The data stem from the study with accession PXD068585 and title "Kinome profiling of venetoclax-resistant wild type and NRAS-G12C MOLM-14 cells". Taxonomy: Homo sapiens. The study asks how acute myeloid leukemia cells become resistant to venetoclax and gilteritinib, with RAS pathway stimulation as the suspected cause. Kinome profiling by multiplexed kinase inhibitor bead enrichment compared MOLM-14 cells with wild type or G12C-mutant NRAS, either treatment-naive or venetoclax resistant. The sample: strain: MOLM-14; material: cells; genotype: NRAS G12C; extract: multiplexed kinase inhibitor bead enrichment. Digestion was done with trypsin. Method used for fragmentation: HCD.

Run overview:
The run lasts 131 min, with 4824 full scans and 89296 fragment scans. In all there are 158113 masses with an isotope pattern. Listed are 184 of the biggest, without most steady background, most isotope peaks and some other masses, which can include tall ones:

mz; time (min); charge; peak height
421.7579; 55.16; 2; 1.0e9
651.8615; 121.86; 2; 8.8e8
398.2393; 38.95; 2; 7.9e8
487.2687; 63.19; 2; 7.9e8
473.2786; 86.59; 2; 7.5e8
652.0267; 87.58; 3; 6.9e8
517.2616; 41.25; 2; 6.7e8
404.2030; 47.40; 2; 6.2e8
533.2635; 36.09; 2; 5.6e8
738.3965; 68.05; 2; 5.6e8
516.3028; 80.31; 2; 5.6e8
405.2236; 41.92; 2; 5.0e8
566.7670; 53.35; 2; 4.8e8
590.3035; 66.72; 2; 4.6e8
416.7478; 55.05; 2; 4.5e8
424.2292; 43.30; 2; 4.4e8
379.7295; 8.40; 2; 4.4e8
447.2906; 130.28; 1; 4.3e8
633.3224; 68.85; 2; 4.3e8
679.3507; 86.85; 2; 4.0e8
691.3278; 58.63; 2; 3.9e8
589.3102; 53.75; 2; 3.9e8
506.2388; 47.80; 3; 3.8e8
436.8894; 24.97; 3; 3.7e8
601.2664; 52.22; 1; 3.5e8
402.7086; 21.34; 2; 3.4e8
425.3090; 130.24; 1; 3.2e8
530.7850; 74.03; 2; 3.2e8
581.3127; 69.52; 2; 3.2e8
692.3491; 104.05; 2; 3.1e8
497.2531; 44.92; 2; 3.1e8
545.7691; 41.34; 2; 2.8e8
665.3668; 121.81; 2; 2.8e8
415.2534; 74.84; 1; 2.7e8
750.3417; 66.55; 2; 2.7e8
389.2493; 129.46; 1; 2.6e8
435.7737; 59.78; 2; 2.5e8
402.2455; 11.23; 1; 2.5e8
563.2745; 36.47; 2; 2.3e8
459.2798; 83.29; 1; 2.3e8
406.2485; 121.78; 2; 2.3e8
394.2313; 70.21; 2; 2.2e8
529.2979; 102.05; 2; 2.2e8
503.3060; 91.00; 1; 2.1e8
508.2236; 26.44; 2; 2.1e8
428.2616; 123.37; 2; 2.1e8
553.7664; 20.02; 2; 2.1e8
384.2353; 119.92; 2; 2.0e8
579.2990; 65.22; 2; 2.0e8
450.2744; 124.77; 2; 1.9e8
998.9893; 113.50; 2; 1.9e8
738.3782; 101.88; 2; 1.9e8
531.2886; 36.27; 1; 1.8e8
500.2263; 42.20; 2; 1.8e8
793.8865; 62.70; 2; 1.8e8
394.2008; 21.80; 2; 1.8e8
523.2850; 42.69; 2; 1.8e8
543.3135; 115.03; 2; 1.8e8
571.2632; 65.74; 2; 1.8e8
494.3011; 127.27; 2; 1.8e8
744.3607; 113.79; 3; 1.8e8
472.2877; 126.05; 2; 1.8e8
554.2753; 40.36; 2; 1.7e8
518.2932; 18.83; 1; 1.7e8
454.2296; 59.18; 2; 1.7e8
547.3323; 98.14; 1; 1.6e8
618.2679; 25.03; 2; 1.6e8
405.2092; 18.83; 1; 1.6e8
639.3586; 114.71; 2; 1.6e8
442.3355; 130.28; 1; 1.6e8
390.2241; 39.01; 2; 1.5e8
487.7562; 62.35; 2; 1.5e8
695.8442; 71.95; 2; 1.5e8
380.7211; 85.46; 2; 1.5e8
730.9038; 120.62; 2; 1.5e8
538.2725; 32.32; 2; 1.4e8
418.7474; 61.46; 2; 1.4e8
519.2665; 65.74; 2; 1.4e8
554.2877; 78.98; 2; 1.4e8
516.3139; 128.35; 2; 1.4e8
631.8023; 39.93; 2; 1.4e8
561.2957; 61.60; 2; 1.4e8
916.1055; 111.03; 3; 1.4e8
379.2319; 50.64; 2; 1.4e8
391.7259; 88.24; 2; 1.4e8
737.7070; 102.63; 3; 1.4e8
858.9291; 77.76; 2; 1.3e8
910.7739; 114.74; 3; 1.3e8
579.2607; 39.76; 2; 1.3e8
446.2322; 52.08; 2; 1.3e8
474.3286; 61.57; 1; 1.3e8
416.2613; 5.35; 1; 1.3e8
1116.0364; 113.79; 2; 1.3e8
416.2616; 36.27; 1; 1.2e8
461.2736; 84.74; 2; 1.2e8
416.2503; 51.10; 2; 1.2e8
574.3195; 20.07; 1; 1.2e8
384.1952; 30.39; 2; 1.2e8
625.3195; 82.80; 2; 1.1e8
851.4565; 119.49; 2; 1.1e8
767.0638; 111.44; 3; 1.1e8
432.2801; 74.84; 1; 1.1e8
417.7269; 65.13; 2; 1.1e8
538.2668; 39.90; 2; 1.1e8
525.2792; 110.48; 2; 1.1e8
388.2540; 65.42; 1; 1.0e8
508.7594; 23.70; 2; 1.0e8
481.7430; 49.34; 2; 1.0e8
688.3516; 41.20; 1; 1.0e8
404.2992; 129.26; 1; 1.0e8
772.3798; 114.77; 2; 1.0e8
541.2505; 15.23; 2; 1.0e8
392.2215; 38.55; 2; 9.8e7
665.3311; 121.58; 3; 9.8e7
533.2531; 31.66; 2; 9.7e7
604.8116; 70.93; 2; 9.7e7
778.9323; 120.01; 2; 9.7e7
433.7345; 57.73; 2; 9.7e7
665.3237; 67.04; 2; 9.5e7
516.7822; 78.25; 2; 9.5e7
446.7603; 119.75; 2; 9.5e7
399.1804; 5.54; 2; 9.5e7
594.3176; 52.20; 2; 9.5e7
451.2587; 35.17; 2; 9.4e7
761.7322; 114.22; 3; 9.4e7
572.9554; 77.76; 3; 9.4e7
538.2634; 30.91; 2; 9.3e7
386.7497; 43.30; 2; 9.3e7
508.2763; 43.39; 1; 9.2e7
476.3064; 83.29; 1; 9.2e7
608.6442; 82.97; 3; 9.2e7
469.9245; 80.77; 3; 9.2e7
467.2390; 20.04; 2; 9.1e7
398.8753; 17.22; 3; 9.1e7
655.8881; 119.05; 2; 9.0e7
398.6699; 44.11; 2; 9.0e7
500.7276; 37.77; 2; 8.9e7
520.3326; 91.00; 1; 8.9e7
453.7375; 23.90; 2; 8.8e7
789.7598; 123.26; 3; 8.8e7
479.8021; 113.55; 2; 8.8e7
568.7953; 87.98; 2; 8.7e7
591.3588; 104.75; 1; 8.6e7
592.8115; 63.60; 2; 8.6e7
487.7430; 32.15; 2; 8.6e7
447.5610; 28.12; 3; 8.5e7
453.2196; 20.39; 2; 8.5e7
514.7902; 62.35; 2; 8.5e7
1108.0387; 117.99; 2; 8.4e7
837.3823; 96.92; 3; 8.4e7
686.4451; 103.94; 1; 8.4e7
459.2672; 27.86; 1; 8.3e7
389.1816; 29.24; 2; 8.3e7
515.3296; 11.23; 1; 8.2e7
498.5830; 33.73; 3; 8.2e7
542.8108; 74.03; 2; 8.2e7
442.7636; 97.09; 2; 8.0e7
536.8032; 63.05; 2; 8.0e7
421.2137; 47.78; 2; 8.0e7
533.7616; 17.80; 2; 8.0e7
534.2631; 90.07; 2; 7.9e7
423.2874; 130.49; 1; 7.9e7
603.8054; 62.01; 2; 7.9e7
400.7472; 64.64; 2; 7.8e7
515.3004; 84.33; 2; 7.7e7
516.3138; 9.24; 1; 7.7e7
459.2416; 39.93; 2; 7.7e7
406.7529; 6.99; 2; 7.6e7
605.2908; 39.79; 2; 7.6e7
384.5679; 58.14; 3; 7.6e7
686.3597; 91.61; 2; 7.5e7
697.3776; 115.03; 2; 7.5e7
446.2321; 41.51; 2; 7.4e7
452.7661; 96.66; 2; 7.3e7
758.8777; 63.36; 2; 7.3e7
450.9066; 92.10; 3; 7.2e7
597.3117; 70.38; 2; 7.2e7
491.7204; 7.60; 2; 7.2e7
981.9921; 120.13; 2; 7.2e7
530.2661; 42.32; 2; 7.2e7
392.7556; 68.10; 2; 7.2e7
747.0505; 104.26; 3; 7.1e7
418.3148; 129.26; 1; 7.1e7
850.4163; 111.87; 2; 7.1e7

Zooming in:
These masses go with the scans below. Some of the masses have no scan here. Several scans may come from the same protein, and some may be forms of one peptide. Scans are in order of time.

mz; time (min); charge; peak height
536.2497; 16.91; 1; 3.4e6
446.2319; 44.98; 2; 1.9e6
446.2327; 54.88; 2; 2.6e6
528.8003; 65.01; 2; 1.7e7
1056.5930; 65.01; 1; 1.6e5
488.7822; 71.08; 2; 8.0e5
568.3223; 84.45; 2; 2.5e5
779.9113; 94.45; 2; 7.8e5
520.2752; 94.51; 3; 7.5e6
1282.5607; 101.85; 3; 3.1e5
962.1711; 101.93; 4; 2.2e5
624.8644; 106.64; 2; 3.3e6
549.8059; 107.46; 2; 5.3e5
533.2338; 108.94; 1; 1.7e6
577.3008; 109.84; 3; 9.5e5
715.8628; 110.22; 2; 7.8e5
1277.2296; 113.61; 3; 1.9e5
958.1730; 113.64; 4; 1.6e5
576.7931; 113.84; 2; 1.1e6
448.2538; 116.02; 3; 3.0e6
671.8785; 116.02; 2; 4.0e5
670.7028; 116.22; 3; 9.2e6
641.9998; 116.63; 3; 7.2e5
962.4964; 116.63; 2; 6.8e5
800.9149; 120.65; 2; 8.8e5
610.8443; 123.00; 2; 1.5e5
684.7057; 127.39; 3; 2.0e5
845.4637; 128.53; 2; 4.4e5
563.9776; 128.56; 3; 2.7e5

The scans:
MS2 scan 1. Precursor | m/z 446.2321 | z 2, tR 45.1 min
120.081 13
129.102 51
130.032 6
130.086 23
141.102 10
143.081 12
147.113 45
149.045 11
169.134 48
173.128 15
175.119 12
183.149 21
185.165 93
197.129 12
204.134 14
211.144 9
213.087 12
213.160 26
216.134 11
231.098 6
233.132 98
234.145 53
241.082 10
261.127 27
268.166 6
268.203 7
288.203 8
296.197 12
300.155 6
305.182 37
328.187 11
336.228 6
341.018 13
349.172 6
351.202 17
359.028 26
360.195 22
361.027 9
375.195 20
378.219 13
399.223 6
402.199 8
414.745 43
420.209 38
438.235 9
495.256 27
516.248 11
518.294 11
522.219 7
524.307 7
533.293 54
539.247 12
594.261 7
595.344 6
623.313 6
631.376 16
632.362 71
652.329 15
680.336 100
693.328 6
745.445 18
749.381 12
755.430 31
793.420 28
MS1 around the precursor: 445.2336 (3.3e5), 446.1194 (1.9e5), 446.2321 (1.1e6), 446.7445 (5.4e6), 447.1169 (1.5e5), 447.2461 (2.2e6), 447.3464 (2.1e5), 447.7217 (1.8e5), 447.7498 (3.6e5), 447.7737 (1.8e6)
Leading candidate: AAPLW(kyn)DSK, probability 90%
From: 5'-AMP-activated protein kinase subunit gamma-1 (PRKAG1, P54619) (or a close relative)
Ion assignments: 147.113 = y(1) | 234.145 = y(2) | 349.172 = y(3) | 539.247 = y(4) | 652.329 = y(5) | 749.381 = y(6) | 375.195 = y(6) 2+ | 143.081 = b(2) | 129.102 = y(1)-H2O | 130.086 = y(1)-NH3 | 216.134 = y(2)-H2O | 522.219 = y(4)-NH3 | 402.199 = y(7)-NH3 2+

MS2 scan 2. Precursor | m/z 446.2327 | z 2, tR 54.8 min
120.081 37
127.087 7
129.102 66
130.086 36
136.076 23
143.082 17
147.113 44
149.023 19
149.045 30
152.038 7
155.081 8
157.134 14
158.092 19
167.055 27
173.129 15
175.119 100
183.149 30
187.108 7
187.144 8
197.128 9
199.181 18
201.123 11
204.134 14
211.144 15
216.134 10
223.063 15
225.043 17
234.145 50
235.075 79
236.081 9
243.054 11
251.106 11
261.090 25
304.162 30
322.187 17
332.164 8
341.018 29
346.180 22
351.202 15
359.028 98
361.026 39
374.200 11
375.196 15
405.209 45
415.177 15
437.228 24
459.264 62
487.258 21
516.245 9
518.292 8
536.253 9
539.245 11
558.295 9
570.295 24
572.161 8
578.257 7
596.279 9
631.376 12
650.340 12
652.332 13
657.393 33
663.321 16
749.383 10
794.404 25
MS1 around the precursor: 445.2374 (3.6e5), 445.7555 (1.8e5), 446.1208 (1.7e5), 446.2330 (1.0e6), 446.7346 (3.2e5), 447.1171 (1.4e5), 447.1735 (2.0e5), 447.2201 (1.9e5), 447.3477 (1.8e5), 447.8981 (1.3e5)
The same precursor as scan 1, but 10 min later. The peaks in common include that scan's b(2), y(1), y(2), y(4), y(5), y(6) and y(6) 2+.
Leading candidate: AAPLW(kyn)DSK, probability 90%
From: 5'-AMP-activated protein kinase subunit gamma-1 (PRKAG1, P54619) (or a close relative)
Ion assignments: 147.113 = y(1) | 234.145 = y(2) | 539.245 = y(4) | 652.332 = y(5) | 749.383 = y(6) | 375.196 = y(6) 2+ | 143.082 = b(2) | 129.102 = y(1)-H2O | 130.086 = y(1)-NH3 | 216.134 = y(2)-H2O | 437.228 = prec-H2O 2+

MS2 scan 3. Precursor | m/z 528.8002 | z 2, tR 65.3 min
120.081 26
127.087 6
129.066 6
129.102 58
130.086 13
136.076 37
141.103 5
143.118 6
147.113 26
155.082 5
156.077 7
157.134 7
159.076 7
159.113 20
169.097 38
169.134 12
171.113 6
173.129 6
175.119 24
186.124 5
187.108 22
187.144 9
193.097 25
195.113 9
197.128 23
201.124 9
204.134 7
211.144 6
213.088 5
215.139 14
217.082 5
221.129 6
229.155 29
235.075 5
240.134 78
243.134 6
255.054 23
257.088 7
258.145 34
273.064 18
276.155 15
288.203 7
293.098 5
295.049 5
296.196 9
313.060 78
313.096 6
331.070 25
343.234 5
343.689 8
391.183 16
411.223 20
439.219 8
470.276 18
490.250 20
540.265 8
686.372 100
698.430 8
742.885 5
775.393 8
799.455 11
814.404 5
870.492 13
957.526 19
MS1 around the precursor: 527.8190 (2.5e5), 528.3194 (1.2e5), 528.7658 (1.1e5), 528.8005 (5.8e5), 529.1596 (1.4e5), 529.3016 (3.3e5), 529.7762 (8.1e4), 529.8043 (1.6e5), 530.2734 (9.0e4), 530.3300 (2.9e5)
Leading candidate: VSALPVVDEK, probability 99%
From: 5'-AMP-activated protein kinase subunit gamma-1 (PRKAG1, P54619)
Ion assignments: 147.113 = y(1) | 276.155 = y(2) | 391.183 = y(3) | 490.250 = y(4) | 686.372 = y(6) | 343.689 = y(6) 2+ | 799.455 = y(7) | 870.492 = y(8) | 957.526 = y(9) | 187.108 = b(2) | 258.145 = b(3) | 129.102 = y(1)-H2O | 130.086 = y(1)-NH3 | 169.097 = b(2)-H2O | 240.134 = b(3)-H2O | 159.113 = a(2) | 296.196 = internal-PVV | 411.223 = internal-PVVD | 540.265 = internal-PVVDE

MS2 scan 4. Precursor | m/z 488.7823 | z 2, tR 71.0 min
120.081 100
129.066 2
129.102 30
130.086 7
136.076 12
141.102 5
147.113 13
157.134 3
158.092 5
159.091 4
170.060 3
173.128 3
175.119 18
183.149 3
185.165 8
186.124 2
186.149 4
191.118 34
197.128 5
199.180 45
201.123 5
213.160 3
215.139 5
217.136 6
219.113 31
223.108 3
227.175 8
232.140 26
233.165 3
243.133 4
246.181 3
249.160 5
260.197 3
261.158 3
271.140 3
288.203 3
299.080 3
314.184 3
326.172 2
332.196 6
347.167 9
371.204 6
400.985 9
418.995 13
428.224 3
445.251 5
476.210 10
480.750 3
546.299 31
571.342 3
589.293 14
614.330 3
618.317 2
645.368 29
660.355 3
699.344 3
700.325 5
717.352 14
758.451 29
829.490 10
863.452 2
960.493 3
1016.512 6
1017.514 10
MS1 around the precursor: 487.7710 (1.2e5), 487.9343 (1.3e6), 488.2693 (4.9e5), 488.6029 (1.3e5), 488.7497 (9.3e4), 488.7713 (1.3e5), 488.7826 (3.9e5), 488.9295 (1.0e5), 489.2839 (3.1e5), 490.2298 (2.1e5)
Leading candidate: FALVTNGVR, probability 99%
From: 5'-AMP-activated protein kinase subunit gamma-1 (PRKAG1, P54619)
Ion assignments: 175.119 = y(1) | 445.251 = y(4) | 546.299 = y(5) | 645.368 = y(6) | 758.451 = y(7) | 829.490 = y(8) | 219.113 = b(2) | 332.196 = b(3) | 158.092 = y(1)-NH3 | 428.224 = y(4)-NH3 | 314.184 = b(3)-H2O | 191.118 = a(2) | 173.128 = internal-VT-CO | 185.165 = internal-LV-CO | 201.123 = internal-VT | 213.160 = internal-LV | 271.140 = internal-NGV | 120.081 = Imm-F

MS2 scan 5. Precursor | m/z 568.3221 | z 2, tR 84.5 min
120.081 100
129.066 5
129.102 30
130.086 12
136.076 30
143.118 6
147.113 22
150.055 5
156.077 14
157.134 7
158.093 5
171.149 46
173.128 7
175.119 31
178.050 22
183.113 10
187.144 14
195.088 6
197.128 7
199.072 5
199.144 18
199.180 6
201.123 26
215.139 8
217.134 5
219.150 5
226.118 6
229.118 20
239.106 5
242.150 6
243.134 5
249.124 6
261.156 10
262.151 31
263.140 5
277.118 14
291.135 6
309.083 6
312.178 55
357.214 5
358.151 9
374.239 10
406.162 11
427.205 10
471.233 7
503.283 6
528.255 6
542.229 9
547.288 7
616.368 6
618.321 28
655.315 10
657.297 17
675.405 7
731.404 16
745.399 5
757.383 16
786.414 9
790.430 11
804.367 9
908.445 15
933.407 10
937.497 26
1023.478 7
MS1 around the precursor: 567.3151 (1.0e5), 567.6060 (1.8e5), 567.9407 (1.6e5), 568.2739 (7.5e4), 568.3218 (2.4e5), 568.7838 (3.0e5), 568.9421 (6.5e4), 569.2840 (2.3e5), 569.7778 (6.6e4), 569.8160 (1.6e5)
Leading candidate: VVFDTSLQVK, probability 99%
From: 5'-AMP-activated protein kinase subunit gamma-1 (PRKAG1, P54619)
Ion assignments: 147.113 = y(1) | 374.239 = y(3) | 675.405 = y(6) | 790.430 = y(7) | 937.497 = y(8) | 199.144 = b(2) | 129.102 = y(1)-H2O | 130.086 = y(1)-NH3 | 357.214 = y(3)-NH3 | 171.149 = a(2) | 120.081 = Imm-F

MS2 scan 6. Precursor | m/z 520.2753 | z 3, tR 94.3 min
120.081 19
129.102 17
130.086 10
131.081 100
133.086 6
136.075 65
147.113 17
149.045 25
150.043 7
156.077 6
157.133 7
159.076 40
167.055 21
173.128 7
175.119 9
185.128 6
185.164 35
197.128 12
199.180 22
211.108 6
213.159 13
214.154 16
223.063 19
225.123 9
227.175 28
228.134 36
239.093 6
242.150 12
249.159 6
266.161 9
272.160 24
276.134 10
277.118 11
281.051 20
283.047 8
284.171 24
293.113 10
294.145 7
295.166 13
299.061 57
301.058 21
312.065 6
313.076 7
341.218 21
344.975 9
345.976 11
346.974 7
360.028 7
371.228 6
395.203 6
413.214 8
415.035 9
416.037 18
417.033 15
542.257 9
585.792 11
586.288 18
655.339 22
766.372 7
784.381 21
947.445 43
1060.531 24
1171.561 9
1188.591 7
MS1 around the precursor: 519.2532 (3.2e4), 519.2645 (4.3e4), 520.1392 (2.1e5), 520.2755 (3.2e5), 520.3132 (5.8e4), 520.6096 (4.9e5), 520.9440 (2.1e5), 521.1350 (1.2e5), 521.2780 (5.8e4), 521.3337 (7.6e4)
Leading candidate: SALVQIYELEEHK, probability 99%
From: 5'-AMP-activated protein kinase subunit gamma-1 (PRKAG1, P54619)
Ion assignments: 147.113 = y(1) | 284.171 = y(2) | 413.214 = y(3) | 542.257 = y(4) | 655.339 = y(5) | 784.381 = y(6) | 947.445 = y(7) | 1060.531 = y(8) | 1188.591 = y(9) | 159.076 = b(2) | 272.160 = b(3) | 371.228 = b(4) | 129.102 = y(1)-H2O | 130.086 = y(1)-NH3 | 266.161 = y(2)-H2O | 395.203 = y(3)-H2O | 766.372 = y(6)-H2O | 1171.561 = y(9)-NH3 | 585.792 = y(9)-H2O 2+ | 586.288 = y(9)-NH3 2+ | 131.081 = a(2) | 157.133 = internal-AL-CO | 185.128 = internal-AL | 185.164 = internal-LV-CO | 213.159 = internal-LV | 214.154 = internal-QI-CO | 228.134 = internal-VQ | 242.150 = internal-QI | 293.113 = internal-YE | 341.218 = internal-LVQ | 136.075 = Imm-Y

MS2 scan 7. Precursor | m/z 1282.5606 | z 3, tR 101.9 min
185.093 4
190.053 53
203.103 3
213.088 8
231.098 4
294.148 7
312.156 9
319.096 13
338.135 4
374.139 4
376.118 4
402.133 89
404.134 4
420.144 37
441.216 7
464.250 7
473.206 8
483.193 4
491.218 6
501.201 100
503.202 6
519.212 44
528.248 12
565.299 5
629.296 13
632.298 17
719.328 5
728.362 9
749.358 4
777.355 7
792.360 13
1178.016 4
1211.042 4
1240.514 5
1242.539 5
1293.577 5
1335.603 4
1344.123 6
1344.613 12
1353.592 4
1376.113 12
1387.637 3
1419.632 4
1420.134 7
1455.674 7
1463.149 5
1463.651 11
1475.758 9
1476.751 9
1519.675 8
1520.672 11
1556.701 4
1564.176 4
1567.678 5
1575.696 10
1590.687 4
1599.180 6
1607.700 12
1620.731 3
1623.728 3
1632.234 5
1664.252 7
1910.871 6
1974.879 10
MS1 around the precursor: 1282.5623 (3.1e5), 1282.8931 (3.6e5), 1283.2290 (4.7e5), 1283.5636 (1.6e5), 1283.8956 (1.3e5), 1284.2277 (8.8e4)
Leading candidate: (ac)-M(ox)ETVISSDSSPAVENEHPQETPESNNSVYTSFM(ox)K, probability 99%
From: 5'-AMP-activated protein kinase subunit gamma-1 (PRKAG1, P54619)
Ion assignments: 294.148 = y(2) | 441.216 = y(3) | 528.248 = y(4) | 629.296 = y(5) | 792.360 = y(6) | 1293.577 = y(11) | 1519.675 = y(13) | 1620.731 = y(14) | 1974.879 = y(17) | 1178.016 = y(20) 2+ | 1242.539 = y(21) 2+ | 1376.113 = y(24) 2+ | 1419.632 = y(25) 2+ | 1463.149 = y(26) 2+ | 1520.672 = y(27) 2+ | 1564.176 = y(28) 2+ | 1607.700 = y(29) 2+ | 190.053 = b(1) | 319.096 = b(2) | 420.144 = b(3) | 519.212 = b(4) | 632.298 = b(5) | 719.328 = b(6) | 464.250 = y(4)-CH4SO | 565.299 = y(5)-CH4SO | 728.362 = y(6)-CH4SO | 1455.674 = y(13)-CH4SO | 1910.871 = y(17)-CH4SO | 1344.123 = y(24)-CH4SO 2+ | 1387.637 = y(25)-CH4SO 2+ | 1575.696 = y(29)-CH4SO 2+ | 1599.180 = y(29)-NH3 2+ | 402.133 = b(3)-H2O | 501.201 = b(4)-H2O | 491.218 = a(4) | 185.093 = internal-SP | 203.103 = internal-ET-CO | 213.088 = internal-ET-H2O | 231.098 = internal-ET | 483.193 = internal-TSFM(ox) | 1344.613 = y(24)-CH4SO 2+ isotope | 1420.134 = y(25) 2+ isotope | 1463.651 = y(26) 2+ isotope

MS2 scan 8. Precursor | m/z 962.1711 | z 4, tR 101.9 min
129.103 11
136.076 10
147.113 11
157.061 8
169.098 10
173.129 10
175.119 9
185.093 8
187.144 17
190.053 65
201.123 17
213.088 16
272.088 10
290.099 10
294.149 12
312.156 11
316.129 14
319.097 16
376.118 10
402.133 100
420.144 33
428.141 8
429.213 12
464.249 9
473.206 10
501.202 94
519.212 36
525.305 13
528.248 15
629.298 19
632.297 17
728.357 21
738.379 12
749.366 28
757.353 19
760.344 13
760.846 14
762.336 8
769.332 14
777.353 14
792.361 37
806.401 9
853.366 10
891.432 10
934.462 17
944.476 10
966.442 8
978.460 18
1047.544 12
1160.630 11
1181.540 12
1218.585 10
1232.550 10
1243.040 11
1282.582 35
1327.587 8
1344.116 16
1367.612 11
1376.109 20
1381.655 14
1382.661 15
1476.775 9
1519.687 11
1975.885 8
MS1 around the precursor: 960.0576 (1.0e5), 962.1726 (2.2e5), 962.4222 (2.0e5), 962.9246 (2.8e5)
The same neutral mass as scan 7, in a different charge state and at about the same time. Recurring here: scan 7's b(4), b(5), y(2), y(4), y(5), y(6), y(13) and y(24) 2+.
Leading candidate: (ac)-M(ox)ETVISSDSSPAVENEHPQETPESNNSVYTSFM(ox)K, probability 90%
From: 5'-AMP-activated protein kinase subunit gamma-1 (PRKAG1, P54619)
Ion assignments: 147.113 = y(1) | 294.149 = y(2) | 528.248 = y(4) | 629.298 = y(5) | 792.361 = y(6) | 891.432 = y(7) | 978.460 = y(8) | 1519.687 = y(13) | 760.344 = y(13) 2+ | 1327.587 = y(23) 2+ | 1376.109 = y(24) 2+ | 190.053 = b(1) | 319.097 = b(2) | 420.144 = b(3) | 519.212 = b(4) | 632.297 = b(5) | 129.103 = y(1)-H2O | 464.249 = y(4)-CH4SO | 728.357 = y(6)-CH4SO | 1344.116 = y(24)-CH4SO 2+ | 1367.612 = y(24)-NH3 2+ | 402.133 = b(3)-H2O | 501.202 = b(4)-H2O | 169.098 = internal-PA | 173.129 = internal-TV-CO | 185.093 = internal-SP | 201.123 = internal-TV | 272.088 = internal-SSD-H2O | 290.099 = internal-SSD | 136.076 = Imm-Y | 760.846 = y(13) 2+ isotope

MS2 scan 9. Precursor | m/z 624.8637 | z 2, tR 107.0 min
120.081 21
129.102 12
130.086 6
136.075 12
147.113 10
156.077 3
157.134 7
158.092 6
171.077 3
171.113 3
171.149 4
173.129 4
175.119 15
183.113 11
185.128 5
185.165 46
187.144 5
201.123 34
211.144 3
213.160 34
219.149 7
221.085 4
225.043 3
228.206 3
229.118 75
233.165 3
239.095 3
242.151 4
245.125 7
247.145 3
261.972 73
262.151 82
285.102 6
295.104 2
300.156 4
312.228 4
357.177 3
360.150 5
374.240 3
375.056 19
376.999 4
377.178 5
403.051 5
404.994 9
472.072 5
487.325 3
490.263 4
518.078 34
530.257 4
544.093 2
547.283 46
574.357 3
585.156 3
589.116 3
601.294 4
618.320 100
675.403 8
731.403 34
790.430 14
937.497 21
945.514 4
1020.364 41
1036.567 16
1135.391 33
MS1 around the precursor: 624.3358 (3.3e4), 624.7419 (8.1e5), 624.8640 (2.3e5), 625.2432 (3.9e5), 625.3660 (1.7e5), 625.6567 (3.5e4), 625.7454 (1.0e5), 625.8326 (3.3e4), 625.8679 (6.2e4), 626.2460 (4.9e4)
Against scan 5, this peptide measures about 113.08 Da heavier. Recurring here: that scan's y(1), y(3), y(6), y(7) and y(8). Shifted by that mass: that scan's b(2) to 312.228 (b(3) here).
Leading candidate: LVVFDTSLQVK, probability 99%
From: 5'-AMP-activated protein kinase subunit gamma-1 (PRKAG1, P54619)
Ion assignments: 147.113 = y(1) | 374.240 = y(3) | 487.325 = y(4) | 574.357 = y(5) | 675.403 = y(6) | 790.430 = y(7) | 937.497 = y(8) | 1036.567 = y(9) | 213.160 = b(2) | 312.228 = b(3) | 129.102 = y(1)-H2O | 130.086 = y(1)-NH3 | 185.165 = a(2) | 120.081 = Imm-F

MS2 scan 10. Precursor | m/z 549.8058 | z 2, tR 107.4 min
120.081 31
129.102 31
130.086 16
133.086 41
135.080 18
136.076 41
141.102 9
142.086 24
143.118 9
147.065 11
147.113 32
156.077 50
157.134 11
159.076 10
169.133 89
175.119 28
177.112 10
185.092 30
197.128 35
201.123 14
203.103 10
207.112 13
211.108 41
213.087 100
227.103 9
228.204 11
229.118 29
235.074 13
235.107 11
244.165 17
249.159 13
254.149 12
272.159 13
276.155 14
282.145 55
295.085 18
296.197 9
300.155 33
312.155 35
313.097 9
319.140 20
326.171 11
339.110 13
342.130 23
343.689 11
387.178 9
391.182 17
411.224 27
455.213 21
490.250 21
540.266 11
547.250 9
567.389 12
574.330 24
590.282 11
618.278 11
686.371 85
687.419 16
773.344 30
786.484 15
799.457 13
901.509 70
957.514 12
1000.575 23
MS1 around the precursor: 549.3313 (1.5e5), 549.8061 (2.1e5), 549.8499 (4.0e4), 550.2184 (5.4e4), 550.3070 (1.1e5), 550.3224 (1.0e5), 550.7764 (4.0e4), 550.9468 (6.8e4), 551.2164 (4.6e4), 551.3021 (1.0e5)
Compared with scan 3, the neutral mass is about 42.01 Da heavier. Shared peaks include that scan's y(1), y(2), y(3), y(4), y(6), y(6) 2+ and y(7). Moved by the same mass: scan 3's b(2) to 229.118, b(3) to 300.155.
Leading candidate: (ac)-VSALPVVDEK, probability 90%
From: 5'-AMP-activated protein kinase subunit gamma-1 (PRKAG1, P54619)
Ion assignments: 147.113 = y(1) | 276.155 = y(2) | 391.182 = y(3) | 490.250 = y(4) | 686.371 = y(6) | 343.689 = y(6) 2+ | 799.457 = y(7) | 142.086 = b(1) | 229.118 = b(2) | 300.155 = b(3) | 129.102 = y(1)-H2O | 130.086 = y(1)-NH3 | 211.108 = b(2)-H2O | 282.145 = b(3)-H2O | 201.123 = a(2) | 272.159 = a(3) | 296.197 = internal-PVV | 411.224 = internal-PVVD | 540.266 = internal-PVVDE

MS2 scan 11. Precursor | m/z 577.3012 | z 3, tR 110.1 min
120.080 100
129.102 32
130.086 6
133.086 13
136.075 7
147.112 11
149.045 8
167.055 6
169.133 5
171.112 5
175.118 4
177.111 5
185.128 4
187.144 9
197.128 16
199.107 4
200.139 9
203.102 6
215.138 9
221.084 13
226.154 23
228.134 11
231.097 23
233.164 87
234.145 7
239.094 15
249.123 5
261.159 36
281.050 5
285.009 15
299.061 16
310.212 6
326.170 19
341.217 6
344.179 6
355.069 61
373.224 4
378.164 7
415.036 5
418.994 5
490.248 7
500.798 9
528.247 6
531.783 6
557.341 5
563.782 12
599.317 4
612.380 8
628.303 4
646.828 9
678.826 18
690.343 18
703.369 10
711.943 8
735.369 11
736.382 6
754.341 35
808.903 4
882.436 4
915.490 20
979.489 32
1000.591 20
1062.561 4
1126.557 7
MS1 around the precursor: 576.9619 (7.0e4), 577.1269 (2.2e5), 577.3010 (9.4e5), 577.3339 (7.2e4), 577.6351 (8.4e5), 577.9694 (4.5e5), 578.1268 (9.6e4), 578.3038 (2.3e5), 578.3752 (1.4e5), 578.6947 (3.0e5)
Leading candidate: LFITEFPKPEFM(ox)SK, probability 99%
From: 5'-AMP-activated protein kinase subunit gamma-1 (PRKAG1, P54619)
Ion assignments: 147.112 = y(1) | 234.145 = y(2) | 528.247 = y(4) | 754.341 = y(6) | 882.436 = y(7) | 979.489 = y(8) | 490.248 = y(8) 2+ | 1126.557 = y(9) | 563.782 = y(9) 2+ | 628.303 = y(10) 2+ | 678.826 = y(11) 2+ | 735.369 = y(12) 2+ | 808.903 = y(13) 2+ | 261.159 = b(2) | 129.102 = y(1)-H2O | 130.086 = y(1)-NH3 | 690.343 = y(6)-CH4SO | 915.490 = y(8)-CH4SO | 1062.561 = y(9)-CH4SO | 531.783 = y(9)-CH4SO 2+ | 646.828 = y(11)-CH4SO 2+ | 703.369 = y(12)-CH4SO 2+ | 233.164 = a(2) | 187.144 = internal-IT-CO | 197.128 = internal-IT-H2O | 203.102 = internal-TE-CO | 215.138 = internal-IT | 226.154 = internal-PK | 231.097 = internal-TE | 326.170 = internal-ITE-H2O | 344.179 = internal-ITE | 373.224 = internal-FPK | 378.164 = internal-TEF | 599.317 = internal-PKPEF | 120.080 = Imm-F

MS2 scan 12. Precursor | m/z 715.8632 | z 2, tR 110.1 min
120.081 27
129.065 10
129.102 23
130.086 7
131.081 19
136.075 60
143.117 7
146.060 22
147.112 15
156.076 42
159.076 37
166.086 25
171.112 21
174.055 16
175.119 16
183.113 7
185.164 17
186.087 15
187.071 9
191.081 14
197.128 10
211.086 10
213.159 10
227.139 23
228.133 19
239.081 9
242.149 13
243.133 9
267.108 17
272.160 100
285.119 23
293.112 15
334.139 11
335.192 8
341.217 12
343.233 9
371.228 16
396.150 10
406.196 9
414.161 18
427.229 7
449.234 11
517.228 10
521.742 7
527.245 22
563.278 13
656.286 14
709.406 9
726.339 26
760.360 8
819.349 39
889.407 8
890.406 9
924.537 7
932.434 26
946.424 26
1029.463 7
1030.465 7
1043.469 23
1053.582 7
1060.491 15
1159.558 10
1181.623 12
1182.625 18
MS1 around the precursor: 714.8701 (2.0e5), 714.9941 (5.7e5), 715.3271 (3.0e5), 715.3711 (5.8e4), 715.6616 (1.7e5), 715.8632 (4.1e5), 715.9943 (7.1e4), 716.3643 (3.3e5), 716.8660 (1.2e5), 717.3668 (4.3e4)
Against scan 6, this peptide measures about 128.09 Da lighter. Recurring here: that scan's b(2), b(3) and b(4). Shifted by that mass: that scan's y(2) to 156.076 (y(1) here), y(3) to 285.119 (y(2) here), y(4) to 414.161 (y(3) here), y(5) to 527.245 (y(4) here), y(6) to 656.286 (y(5) here).
Leading candidate: SALVQIYELEEH, probability 99%
From: 5'-AMP-activated protein kinase subunit gamma-1 (PRKAG1, P54619)
Ion assignments: 156.076 = y(1) | 285.119 = y(2) | 414.161 = y(3) | 527.245 = y(4) | 656.286 = y(5) | 819.349 = y(6) | 932.434 = y(7) | 1060.491 = y(8) | 1159.558 = y(9) | 159.076 = b(2) | 272.160 = b(3) | 371.228 = b(4) | 267.108 = y(2)-H2O | 396.150 = y(3)-H2O | 1043.469 = y(8)-NH3 | 521.742 = y(8)-H2O 2+ | 131.081 = a(2) | 343.233 = a(4) | 185.164 = internal-LV-CO | 213.159 = internal-LV | 228.133 = internal-VQ | 242.149 = internal-QI | 243.133 = internal-EL | 293.112 = internal-YE | 341.217 = internal-LVQ | 406.196 = internal-IYE | 136.075 = Imm-Y

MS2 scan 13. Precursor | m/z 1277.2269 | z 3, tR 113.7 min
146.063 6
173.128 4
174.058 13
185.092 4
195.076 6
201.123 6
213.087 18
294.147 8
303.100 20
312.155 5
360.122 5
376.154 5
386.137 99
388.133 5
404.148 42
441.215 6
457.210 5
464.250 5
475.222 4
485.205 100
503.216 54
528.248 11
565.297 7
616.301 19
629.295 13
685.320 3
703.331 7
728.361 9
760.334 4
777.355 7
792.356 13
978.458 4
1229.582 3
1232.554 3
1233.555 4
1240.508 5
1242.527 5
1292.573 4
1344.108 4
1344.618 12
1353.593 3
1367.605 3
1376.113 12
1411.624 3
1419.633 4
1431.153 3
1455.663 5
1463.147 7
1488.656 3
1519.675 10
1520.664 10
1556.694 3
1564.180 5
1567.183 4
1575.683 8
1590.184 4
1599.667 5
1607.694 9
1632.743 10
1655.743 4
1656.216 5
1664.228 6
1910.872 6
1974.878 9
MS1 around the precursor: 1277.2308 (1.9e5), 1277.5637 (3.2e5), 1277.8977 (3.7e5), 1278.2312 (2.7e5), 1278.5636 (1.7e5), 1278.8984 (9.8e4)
Compared with scan 8, the neutral mass is about 16.00 Da lighter. Shared peaks include that scan's y(2), y(4), y(5), y(6), y(8), y(13), y(13) 2+ and y(24) 2+. Shifted by that mass: scan 8's b(1) to 174.058, b(2) to 303.100, b(3) to 404.148, b(4) to 503.216, b(5) to 616.301.
Leading candidate: (ac)-METVISSDSSPAVENEHPQETPESNNSVYTSFM(ox)K, probability 99%
From: 5'-AMP-activated protein kinase subunit gamma-1 (PRKAG1, P54619)
Ion assignments: 294.147 = y(2) | 441.215 = y(3) | 528.248 = y(4) | 629.295 = y(5) | 792.356 = y(6) | 978.458 = y(8) | 1519.675 = y(13) | 760.334 = y(13) 2+ | 1974.878 = y(17) | 1242.527 = y(21) 2+ | 1376.113 = y(24) 2+ | 1419.633 = y(25) 2+ | 1463.147 = y(26) 2+ | 1520.664 = y(27) 2+ | 1564.180 = y(28) 2+ | 1607.694 = y(29) 2+ | 1664.228 = y(30) 2+ | 174.058 = b(1) | 303.100 = b(2) | 404.148 = b(3) | 503.216 = b(4) | 616.301 = b(5) | 703.331 = b(6) | 464.250 = y(4)-CH4SO | 565.297 = y(5)-CH4SO | 728.361 = y(6)-CH4SO | 1229.582 = y(11)-CH4SO | 1455.663 = y(13)-CH4SO | 1910.872 = y(17)-CH4SO | 1344.108 = y(24)-CH4SO 2+ | 1367.605 = y(24)-NH3 2+ | 1431.153 = y(26)-CH4SO 2+ | 1488.656 = y(27)-CH4SO 2+ | 1575.683 = y(29)-CH4SO 2+ | 386.137 = b(3)-H2O | 485.205 = b(4)-H2O | 685.320 = b(6)-H2O | 146.063 = a(1) | 376.154 = a(3) | 475.222 = a(4) | 173.128 = internal-TV-CO | 185.092 = internal-SP | 201.123 = internal-TV | 1344.618 = y(24)-CH4SO 2+ isotope

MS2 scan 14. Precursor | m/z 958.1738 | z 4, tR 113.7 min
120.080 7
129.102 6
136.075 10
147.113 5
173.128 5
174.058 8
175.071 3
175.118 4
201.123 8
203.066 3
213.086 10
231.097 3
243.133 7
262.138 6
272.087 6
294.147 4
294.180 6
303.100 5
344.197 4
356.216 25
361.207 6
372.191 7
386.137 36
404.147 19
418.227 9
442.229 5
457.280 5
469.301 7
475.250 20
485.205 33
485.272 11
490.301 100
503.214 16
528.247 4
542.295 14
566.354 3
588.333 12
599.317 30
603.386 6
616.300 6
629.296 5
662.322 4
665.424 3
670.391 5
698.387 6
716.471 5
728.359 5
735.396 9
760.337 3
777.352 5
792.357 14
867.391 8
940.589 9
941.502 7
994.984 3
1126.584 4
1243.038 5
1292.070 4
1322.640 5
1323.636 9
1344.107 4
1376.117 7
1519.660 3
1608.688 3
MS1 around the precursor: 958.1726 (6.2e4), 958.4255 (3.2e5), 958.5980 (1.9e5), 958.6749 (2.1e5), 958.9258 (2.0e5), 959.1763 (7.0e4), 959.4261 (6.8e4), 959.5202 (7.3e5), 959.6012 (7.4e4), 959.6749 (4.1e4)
Same neutral mass as scan 13, at another charge and at about the same time. The peaks in common include that scan's b(5), y(2), y(4), y(5), y(6), y(13), y(13) 2+ and y(24) 2+.
Leading candidate: (ac)-METVISSDSSPAVENEHPQETPESNNSVYTSFM(ox)K, probability 90%
From: 5'-AMP-activated protein kinase subunit gamma-1 (PRKAG1, P54619)
Ion assignments: 147.113 = y(1) | 294.147 = y(2) | 528.247 = y(4) | 629.296 = y(5) | 792.357 = y(6) | 1519.660 = y(13) | 760.337 = y(13) 2+ | 1292.070 = y(22) 2+ | 1376.117 = y(24) 2+ | 174.058 = b(1) | 303.100 = b(2) | 404.147 = b(3) | 503.214 = b(4) | 616.300 = b(5) | 129.102 = y(1)-H2O | 728.359 = y(6)-CH4SO | 1344.107 = y(24)-CH4SO 2+ | 386.137 = b(3)-H2O | 485.205 = b(4)-H2O | 120.080 = Imm-F | 136.075 = Imm-Y

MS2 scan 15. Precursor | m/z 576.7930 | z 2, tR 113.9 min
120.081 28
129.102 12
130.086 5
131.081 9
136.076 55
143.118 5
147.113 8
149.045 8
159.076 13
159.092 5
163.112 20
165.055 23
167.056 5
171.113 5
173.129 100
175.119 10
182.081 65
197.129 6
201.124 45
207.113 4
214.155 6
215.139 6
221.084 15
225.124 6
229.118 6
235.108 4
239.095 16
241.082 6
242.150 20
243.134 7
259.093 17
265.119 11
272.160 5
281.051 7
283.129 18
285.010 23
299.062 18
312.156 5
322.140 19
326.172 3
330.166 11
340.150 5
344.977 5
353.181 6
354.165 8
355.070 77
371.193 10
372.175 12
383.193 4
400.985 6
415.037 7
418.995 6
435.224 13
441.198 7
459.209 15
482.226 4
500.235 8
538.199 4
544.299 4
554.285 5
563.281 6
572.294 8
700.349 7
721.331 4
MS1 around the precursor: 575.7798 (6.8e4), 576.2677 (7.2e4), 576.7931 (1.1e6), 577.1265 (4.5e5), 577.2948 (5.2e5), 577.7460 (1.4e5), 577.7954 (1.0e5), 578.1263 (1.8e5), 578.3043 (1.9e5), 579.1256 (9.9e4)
Leading candidate: SLEELQIGTY, probability 99%
From: 5'-AMP-activated protein kinase subunit gamma-1 (PRKAG1, P54619)
Ion assignments: 182.081 = y(1) | 283.129 = y(2) | 340.150 = y(3) | 201.124 = b(2) | 330.166 = b(3) | 459.209 = b(4) | 572.294 = b(5) | 700.349 = b(6) | 265.119 = y(2)-H2O | 322.140 = y(3)-H2O | 435.224 = y(4)-H2O | 563.281 = y(5)-H2O | 312.156 = b(3)-H2O | 441.198 = b(4)-H2O | 554.285 = b(5)-H2O | 173.129 = a(2) | 544.299 = a(5) | 131.081 = internal-GT-CO | 143.118 = internal-IG-CO | 159.076 = internal-GT | 171.113 = internal-IG | 214.155 = internal-LQ-CO | 215.139 = internal-LE-CO | 225.124 = internal-LE-H2O | 241.082 = internal-EE-H2O | 242.150 = internal-LQ | 243.134 = internal-LE | 259.093 = internal-EE | 272.160 = internal-IGT | 353.181 = internal-ELQ-H2O | 354.165 = internal-LEE-H2O | 371.193 = internal-ELQ | 372.175 = internal-LEE | 500.235 = internal-EELQ | 136.076 = Imm-Y

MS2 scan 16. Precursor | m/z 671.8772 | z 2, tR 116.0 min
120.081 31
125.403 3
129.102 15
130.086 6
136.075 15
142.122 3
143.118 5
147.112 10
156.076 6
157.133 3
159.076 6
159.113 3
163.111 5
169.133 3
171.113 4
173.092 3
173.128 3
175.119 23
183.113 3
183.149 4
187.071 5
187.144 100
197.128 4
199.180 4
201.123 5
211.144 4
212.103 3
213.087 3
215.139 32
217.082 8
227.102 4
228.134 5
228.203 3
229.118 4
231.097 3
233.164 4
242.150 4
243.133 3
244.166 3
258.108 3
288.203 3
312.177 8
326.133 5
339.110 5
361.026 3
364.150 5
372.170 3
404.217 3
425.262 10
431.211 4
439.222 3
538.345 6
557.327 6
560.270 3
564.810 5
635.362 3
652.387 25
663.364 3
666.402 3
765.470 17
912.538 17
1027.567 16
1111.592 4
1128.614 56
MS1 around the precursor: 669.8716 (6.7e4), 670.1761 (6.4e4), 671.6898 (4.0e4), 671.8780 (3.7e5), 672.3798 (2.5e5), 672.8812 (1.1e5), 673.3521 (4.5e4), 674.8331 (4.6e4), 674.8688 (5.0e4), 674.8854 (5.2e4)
Leading candidate: TITDFINILHR, probability 99%
From: 5'-AMP-activated protein kinase subunit gamma-1 (PRKAG1, P54619) (or a close relative)
Ion assignments: 175.119 = y(1) | 312.177 = y(2) | 425.262 = y(3) | 538.345 = y(4) | 652.387 = y(5) | 765.470 = y(6) | 912.538 = y(7) | 1027.567 = y(8) | 1128.614 = y(9) | 564.810 = y(9) 2+ | 215.139 = b(2) | 431.211 = b(4) | 635.362 = y(5)-NH3 | 1111.592 = y(9)-NH3 | 197.128 = b(2)-H2O | 560.270 = b(5)-H2O | 187.144 = a(2) | 663.364 = prec-NH3 2+ | 217.082 = internal-TD | 228.134 = internal-IN | 364.150 = internal-TDF | 120.081 = Imm-F

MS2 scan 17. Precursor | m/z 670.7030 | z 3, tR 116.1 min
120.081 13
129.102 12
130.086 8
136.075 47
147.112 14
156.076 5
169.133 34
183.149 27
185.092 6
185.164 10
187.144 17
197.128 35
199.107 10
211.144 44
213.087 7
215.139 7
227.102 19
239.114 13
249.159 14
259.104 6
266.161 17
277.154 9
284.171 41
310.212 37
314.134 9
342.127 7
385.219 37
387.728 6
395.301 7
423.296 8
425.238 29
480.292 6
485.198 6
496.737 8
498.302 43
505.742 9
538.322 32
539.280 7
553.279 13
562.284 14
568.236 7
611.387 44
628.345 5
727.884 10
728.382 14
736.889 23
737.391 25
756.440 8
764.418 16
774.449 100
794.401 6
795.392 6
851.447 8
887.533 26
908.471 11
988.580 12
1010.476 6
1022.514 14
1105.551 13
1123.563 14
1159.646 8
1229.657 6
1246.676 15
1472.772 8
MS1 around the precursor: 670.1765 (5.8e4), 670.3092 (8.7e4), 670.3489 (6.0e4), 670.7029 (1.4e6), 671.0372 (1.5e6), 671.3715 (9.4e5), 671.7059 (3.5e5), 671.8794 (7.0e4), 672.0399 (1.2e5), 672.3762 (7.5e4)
Leading candidate: LPVIDPESGNTLYILTHK, probability 90%; else PLVIDPESGNTLYILTHK, probability 5%
The peaks leave doubt about the order of one residue pair.
From: 5'-AMP-activated protein kinase subunit gamma-1 (PRKAG1, P54619)
Ion assignments for the leading candidate: 147.112 = y(1) | 284.171 = y(2) | 385.219 = y(3) | 498.302 = y(4) | 611.387 = y(5) | 774.449 = y(6) | 387.728 = y(6) 2+ | 887.533 = y(7) | 988.580 = y(8) | 1159.646 = y(10) | 1246.676 = y(11) | 1472.772 = y(13) | 736.889 = y(13) 2+ | 794.401 = y(14) 2+ | 211.144 = b(2) | 310.212 = b(3) | 423.296 = b(4) | 538.322 = b(5) | 764.418 = b(7) | 851.447 = b(8) | 908.471 = b(9) | 1022.514 = b(10) | 1123.563 = b(11) | 129.102 = y(1)-H2O | 130.086 = y(1)-NH3 | 266.161 = y(2)-H2O | 480.292 = y(4)-H2O | 756.440 = y(6)-H2O | 1229.657 = y(11)-NH3 | 727.884 = y(13)-H2O 2+ | 728.382 = y(13)-NH3 2+ | 1105.551 = b(11)-H2O | 183.149 = a(2) | 395.301 = a(4) | 169.133 = internal-PV-CO | 185.092 = internal-DP-CO | 187.144 = internal-TL-CO | 197.128 = internal-PV | 199.107 = internal-PE-CO | 213.087 = internal-DP | 215.139 = internal-TL | 227.102 = internal-PE | 239.114 = internal-TH | 249.159 = internal-LY-CO | 259.104 = internal-SGN | 277.154 = internal-LY | 314.134 = internal-PES | 342.127 = internal-DPE | 425.238 = internal-PVID | 485.198 = internal-PESGN | 136.075 = Imm-Y | 737.391 = y(13) 2+ isotope

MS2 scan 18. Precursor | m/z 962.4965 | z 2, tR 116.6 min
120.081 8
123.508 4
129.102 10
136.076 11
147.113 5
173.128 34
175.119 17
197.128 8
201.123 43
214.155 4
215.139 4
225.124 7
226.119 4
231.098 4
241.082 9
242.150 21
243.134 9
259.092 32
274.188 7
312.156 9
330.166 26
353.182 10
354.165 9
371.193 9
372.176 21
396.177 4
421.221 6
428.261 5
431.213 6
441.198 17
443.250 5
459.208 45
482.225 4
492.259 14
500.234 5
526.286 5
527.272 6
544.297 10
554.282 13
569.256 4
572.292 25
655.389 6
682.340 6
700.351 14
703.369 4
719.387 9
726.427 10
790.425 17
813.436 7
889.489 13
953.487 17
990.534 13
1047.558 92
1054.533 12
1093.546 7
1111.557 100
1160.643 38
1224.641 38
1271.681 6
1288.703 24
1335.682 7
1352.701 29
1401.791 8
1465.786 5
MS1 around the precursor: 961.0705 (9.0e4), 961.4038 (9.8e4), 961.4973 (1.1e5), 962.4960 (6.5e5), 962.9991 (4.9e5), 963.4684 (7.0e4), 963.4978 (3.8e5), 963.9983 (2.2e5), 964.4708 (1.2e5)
Relative to scan 15, the neutral mass is about 771.41 Da heavier. Recurring here: scan 15's b(2), b(3), b(4), b(5) and b(6). Shifted by that mass: that scan's y(1) to 953.487 (y(8) here), y(2) to 1054.533 (y(9) here), y(3) to 1111.557 (y(10) here).
Leading candidate: SLEELQIGTYANIAM(ox)VR, probability 99%
From: 5'-AMP-activated protein kinase subunit gamma-1 (PRKAG1, P54619)
Ion assignments: 175.119 = y(1) | 274.188 = y(2) | 421.221 = y(3) | 492.259 = y(4) | 719.387 = y(6) | 790.425 = y(7) | 953.487 = y(8) | 1054.533 = y(9) | 1111.557 = y(10) | 1224.641 = y(11) | 1352.701 = y(12) | 1465.786 = y(13) | 201.123 = b(2) | 330.166 = b(3) | 459.208 = b(4) | 572.292 = b(5) | 700.351 = b(6) | 813.436 = b(7) | 428.261 = y(4)-CH4SO | 655.389 = y(6)-CH4SO | 726.427 = y(7)-CH4SO | 889.489 = y(8)-CH4SO | 990.534 = y(9)-CH4SO | 1047.558 = y(10)-CH4SO | 1093.546 = y(10)-H2O | 1160.643 = y(11)-CH4SO | 1288.703 = y(12)-CH4SO | 1335.682 = y(12)-NH3 | 1401.791 = y(13)-CH4SO | 312.156 = b(3)-H2O | 441.198 = b(4)-H2O | 554.282 = b(5)-H2O | 682.340 = b(6)-H2O | 173.128 = a(2) | 431.213 = a(4) | 544.297 = a(5) | 214.155 = internal-LQ-CO | 215.139 = internal-LE-CO | 225.124 = internal-LE-H2O | 231.098 = internal-EE-CO | 241.082 = internal-EE-H2O | 242.150 = internal-LQ | 243.134 = internal-LE | 259.092 = internal-EE | 353.182 = internal-ELQ-H2O | 354.165 = internal-LEE-H2O | 371.193 = internal-ELQ | 372.176 = internal-LEE | 500.234 = internal-EELQ | 136.076 = Imm-Y

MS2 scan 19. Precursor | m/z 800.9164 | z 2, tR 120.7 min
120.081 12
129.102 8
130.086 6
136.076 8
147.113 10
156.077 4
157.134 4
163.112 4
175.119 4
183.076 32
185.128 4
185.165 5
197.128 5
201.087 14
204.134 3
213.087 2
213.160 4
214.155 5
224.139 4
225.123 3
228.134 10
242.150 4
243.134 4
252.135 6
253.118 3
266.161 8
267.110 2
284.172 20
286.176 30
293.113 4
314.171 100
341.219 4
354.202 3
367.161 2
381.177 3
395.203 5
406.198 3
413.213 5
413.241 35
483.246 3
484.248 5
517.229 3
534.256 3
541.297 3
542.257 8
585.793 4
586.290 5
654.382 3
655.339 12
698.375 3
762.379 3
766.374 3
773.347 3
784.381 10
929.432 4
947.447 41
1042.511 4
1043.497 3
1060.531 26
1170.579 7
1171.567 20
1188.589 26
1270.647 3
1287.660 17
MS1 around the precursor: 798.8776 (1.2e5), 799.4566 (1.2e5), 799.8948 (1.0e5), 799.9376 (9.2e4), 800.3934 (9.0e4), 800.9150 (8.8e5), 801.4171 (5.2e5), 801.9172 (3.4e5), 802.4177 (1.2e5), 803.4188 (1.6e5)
Against scan 6, the neutral mass is about 42.01 Da heavier. Recurring here: scan 6's y(2), y(3), y(4), y(5), y(6), y(7), y(8) and y(9). Moved by the same mass: that scan's b(2) to 201.087, b(3) to 314.171, b(4) to 413.241.
Leading candidate: (ac)-SALVQIYELEEHK, probability 90%
From: 5'-AMP-activated protein kinase subunit gamma-1 (PRKAG1, P54619)
Ion assignments: 147.113 = y(1) | 284.172 = y(2) | 413.213 = y(3) | 542.257 = y(4) | 655.339 = y(5) | 784.381 = y(6) | 947.447 = y(7) | 1060.531 = y(8) | 1188.589 = y(9) | 1287.660 = y(10) | 201.087 = b(2) | 314.171 = b(3) | 413.241 = b(4) | 541.297 = b(5) | 654.382 = b(6) | 129.102 = y(1)-H2O | 130.086 = y(1)-NH3 | 266.161 = y(2)-H2O | 395.203 = y(3)-H2O | 766.374 = y(6)-H2O | 929.432 = y(7)-H2O | 1042.511 = y(8)-H2O | 1043.497 = y(8)-NH3 | 1170.579 = y(9)-H2O | 585.793 = y(9)-H2O 2+ | 586.290 = y(9)-NH3 2+ | 183.076 = b(2)-H2O | 286.176 = a(3) | 157.134 = internal-AL-CO | 185.128 = internal-AL | 185.165 = internal-LV-CO | 213.160 = internal-LV | 214.155 = internal-QI-CO | 225.123 = internal-EL-H2O | 228.134 = internal-VQ | 242.150 = internal-QI | 243.134 = internal-EL | 267.110 = internal-EH | 293.113 = internal-YE | 341.219 = internal-LVQ | 406.198 = internal-IYE | 534.256 = internal-QIYE | 136.076 = Imm-Y

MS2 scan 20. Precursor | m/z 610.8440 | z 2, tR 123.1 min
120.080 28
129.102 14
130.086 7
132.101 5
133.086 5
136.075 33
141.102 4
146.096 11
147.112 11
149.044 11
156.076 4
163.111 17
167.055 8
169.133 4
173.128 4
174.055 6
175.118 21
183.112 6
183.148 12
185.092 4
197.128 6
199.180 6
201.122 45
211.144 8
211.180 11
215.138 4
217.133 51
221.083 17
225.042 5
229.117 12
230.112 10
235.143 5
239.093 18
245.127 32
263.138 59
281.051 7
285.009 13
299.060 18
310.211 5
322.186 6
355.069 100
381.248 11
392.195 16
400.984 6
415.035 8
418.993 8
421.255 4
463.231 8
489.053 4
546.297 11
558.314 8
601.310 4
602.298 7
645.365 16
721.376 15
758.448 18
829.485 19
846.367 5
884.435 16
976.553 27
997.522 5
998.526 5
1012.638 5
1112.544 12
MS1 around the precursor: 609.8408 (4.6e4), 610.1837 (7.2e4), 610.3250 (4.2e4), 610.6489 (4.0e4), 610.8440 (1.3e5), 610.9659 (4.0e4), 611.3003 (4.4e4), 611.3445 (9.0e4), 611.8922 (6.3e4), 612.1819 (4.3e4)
Relative to scan 4, the neutral mass is about 244.12 Da heavier. The peaks in common include that scan's y(1), y(5), y(6), y(7) and y(8). Moved by the same mass: scan 4's b(2) to 463.231 (b(4) here).
Leading candidate: (+26)-AFFALVTNGVR, probability 80%
From: 5'-AMP-activated protein kinase subunit gamma-1 (PRKAG1, P54619), if the peptide is right
Ion assignments: 175.118 = y(1) | 546.297 = y(5) | 645.365 = y(6) | 758.448 = y(7) | 829.485 = y(8) | 976.553 = y(9) | 245.127 = b(2) | 392.195 = b(3) | 463.231 = b(4) | 217.133 = a(2) | 120.080 = Imm-F

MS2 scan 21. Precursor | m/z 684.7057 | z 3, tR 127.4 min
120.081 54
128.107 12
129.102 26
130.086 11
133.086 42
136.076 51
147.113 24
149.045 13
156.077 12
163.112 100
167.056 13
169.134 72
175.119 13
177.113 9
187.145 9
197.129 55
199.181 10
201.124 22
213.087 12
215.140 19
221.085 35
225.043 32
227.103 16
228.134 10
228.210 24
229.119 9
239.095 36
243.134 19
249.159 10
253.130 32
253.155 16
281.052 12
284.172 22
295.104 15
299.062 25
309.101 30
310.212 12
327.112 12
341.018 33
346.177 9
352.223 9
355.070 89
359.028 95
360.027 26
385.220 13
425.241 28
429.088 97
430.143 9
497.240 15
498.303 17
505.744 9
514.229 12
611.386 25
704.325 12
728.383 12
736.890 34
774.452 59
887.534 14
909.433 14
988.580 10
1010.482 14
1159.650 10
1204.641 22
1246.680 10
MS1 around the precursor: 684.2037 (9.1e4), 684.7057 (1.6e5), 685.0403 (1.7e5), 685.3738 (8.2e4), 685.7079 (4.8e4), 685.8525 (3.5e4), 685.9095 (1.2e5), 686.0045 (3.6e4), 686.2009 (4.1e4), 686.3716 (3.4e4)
Against scan 17, the neutral mass is about 42.01 Da heavier. Shared peaks include that scan's y(4), y(5), y(6), y(7), y(8), y(10), y(11) and y(13) 2+. Shifted by that mass: that scan's b(2) to 253.155, b(3) to 352.223.
Leading candidate: (ac)-LPVIDPESGNTLYILTHK, probability 85%
From: 5'-AMP-activated protein kinase subunit gamma-1 (PRKAG1, P54619)
Ion assignments: 147.113 = y(1) | 284.172 = y(2) | 385.220 = y(3) | 498.303 = y(4) | 611.386 = y(5) | 774.452 = y(6) | 887.534 = y(7) | 988.580 = y(8) | 1159.650 = y(10) | 1246.680 = y(11) | 736.890 = y(13) 2+ | 253.155 = b(2) | 352.223 = b(3) | 129.102 = y(1)-H2O | 130.086 = y(1)-NH3 | 728.383 = y(13)-NH3 2+ | 128.107 = a(1) | 310.212 = internal-PVI | 425.241 = internal-PVID | 136.076 = Imm-Y

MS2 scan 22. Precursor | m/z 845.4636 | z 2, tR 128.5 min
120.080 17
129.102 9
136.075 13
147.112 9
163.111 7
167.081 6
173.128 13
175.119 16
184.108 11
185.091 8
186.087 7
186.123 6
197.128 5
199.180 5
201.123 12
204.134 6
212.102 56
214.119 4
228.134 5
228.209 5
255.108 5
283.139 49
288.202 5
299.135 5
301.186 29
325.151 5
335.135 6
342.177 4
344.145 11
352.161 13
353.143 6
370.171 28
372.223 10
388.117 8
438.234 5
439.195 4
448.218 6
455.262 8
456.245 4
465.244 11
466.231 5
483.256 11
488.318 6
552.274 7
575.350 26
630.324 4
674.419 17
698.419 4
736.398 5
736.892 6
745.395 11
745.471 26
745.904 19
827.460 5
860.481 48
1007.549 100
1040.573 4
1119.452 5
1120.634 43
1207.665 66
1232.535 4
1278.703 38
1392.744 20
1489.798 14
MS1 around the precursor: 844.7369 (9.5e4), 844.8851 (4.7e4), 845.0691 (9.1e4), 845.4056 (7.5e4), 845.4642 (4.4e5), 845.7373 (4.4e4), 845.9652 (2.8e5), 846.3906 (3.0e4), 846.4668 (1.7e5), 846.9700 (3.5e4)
Leading candidate: ISPNASLFDAVSSLIR, probability 99%
From: 5'-AMP-activated protein kinase subunit gamma-1 (PRKAG1, P54619)
Ion assignments: 175.119 = y(1) | 288.202 = y(2) | 488.318 = y(4) | 575.350 = y(5) | 674.419 = y(6) | 860.481 = y(8) | 1007.549 = y(9) | 1120.634 = y(10) | 1207.665 = y(11) | 1278.703 = y(12) | 1392.744 = y(13) | 1489.798 = y(14) | 201.123 = b(2) | 483.256 = b(5) | 736.398 = y(14)-H2O 2+ | 736.892 = y(14)-NH3 2+ | 465.244 = b(5)-H2O | 466.231 = b(5)-NH3 | 552.274 = b(6)-H2O | 173.128 = a(2) | 455.262 = a(5) | 167.081 = internal-SP-H2O | 184.108 = internal-PN-CO | 185.091 = internal-SP | 186.087 = internal-NA | 212.102 = internal-PN | 283.139 = internal-PNA | 299.135 = internal-SPN | 370.171 = internal-SPNA | 630.324 = internal-PNASLF | 120.080 = Imm-F

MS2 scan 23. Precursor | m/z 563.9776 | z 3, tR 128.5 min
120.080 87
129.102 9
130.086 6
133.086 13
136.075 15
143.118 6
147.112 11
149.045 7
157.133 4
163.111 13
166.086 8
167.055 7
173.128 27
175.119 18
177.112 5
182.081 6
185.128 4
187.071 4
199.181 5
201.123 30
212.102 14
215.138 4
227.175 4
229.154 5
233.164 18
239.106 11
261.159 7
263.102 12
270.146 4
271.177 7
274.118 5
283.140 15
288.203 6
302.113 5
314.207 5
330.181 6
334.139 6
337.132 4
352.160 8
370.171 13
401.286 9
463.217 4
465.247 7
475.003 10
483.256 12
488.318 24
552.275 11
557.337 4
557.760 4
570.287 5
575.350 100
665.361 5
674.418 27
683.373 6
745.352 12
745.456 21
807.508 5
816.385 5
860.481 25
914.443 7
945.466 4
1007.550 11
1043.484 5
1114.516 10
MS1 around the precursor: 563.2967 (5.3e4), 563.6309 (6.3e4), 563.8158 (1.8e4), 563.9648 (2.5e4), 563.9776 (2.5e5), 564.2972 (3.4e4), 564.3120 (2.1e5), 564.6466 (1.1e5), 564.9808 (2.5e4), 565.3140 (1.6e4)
Same neutral mass as scan 22, at another charge and at about the same time. The peaks in common include that scan's b(5), y(1), y(2), y(4), y(5), y(6), y(8) and y(9).
Leading candidate: ISPNASLFDAVSSLIR, probability 99%
From: 5'-AMP-activated protein kinase subunit gamma-1 (PRKAG1, P54619)
Ion assignments: 175.119 = y(1) | 288.203 = y(2) | 401.286 = y(3) | 488.318 = y(4) | 575.350 = y(5) | 674.418 = y(6) | 745.456 = y(7) | 860.481 = y(8) | 1007.550 = y(9) | 201.123 = b(2) | 483.256 = b(5) | 570.287 = b(6) | 683.373 = b(7) | 945.466 = b(9) | 271.177 = y(2)-NH3 | 557.337 = y(5)-H2O | 465.247 = b(5)-H2O | 552.275 = b(6)-H2O | 665.361 = b(7)-H2O | 173.128 = a(2) | 187.071 = internal-DA | 199.181 = internal-LI-CO | 212.102 = internal-PN | 227.175 = internal-LI | 233.164 = internal-LF-CO | 261.159 = internal-LF | 263.102 = internal-FD | 283.140 = internal-PNA | 314.207 = internal-SLI | 334.139 = internal-FDA | 370.171 = internal-SPNA | 463.217 = internal-SLFD | 120.080 = Imm-F

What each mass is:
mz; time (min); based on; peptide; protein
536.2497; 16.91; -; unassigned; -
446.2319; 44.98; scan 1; AAPLW(kyn)DSK; PRKAG1 (or a close relative)
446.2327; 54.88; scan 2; AAPLW(kyn)DSK; PRKAG1 (or a close relative)
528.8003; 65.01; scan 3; VSALPVVDEK; PRKAG1
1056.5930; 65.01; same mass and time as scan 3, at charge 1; VSALPVVDEK; PRKAG1
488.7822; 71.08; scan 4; FALVTNGVR; PRKAG1
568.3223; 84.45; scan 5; VVFDTSLQVK; PRKAG1
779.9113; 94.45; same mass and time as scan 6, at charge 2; SALVQIYELEEHK; PRKAG1
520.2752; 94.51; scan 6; SALVQIYELEEHK; PRKAG1
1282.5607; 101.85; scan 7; (ac)-M(ox)ETVISSDSSPAVENEHPQETPESNNSVYTSFM(ox)K; PRKAG1
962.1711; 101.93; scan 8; (ac)-M(ox)ETVISSDSSPAVENEHPQETPESNNSVYTSFM(ox)K; PRKAG1
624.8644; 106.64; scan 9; LVVFDTSLQVK; PRKAG1
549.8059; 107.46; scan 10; (ac)-VSALPVVDEK; PRKAG1
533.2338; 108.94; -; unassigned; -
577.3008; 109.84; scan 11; LFITEFPKPEFM(ox)SK; PRKAG1
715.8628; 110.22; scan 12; SALVQIYELEEH; PRKAG1
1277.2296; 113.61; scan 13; (ac)-METVISSDSSPAVENEHPQETPESNNSVYTSFM(ox)K; PRKAG1
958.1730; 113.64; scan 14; (ac)-METVISSDSSPAVENEHPQETPESNNSVYTSFM(ox)K; PRKAG1
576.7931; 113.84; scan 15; SLEELQIGTY; PRKAG1
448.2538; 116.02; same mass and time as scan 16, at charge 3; TITDFINILHR; PRKAG1 (or a close relative)
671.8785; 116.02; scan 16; TITDFINILHR; PRKAG1 (or a close relative)
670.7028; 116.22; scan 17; LPVIDPESGNTLYILTHK; PRKAG1
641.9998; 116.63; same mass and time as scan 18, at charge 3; SLEELQIGTYANIAM(ox)VR; PRKAG1
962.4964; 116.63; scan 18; SLEELQIGTYANIAM(ox)VR; PRKAG1
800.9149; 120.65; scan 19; (ac)-SALVQIYELEEHK; PRKAG1
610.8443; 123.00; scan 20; (+26)-AFFALVTNGVR (uncertain); PRKAG1, if the peptide is right
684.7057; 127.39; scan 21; (ac)-LPVIDPESGNTLYILTHK; PRKAG1
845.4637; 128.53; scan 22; ISPNASLFDAVSSLIR; PRKAG1
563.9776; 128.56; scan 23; ISPNASLFDAVSSLIR; PRKAG1

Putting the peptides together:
- Scans 1, 2, 3, 4, 5, 6, 7, 8, 9, 10, 11, 12, 13, 14, 15, 16, 17, 18, 19, 21, 22 and 23: 14 peptides of 5'-AMP-activated protein kinase subunit gamma-1 (PRKAG1, P54619). These scans cover residues 1-34, 48-58, 62-78, 87-97, 101-113, 132-147, 153-170, 178-208 and 225-234 of its 331 residues. 2 of the peptides could also come from a close relative. Scan 20 may belong here too.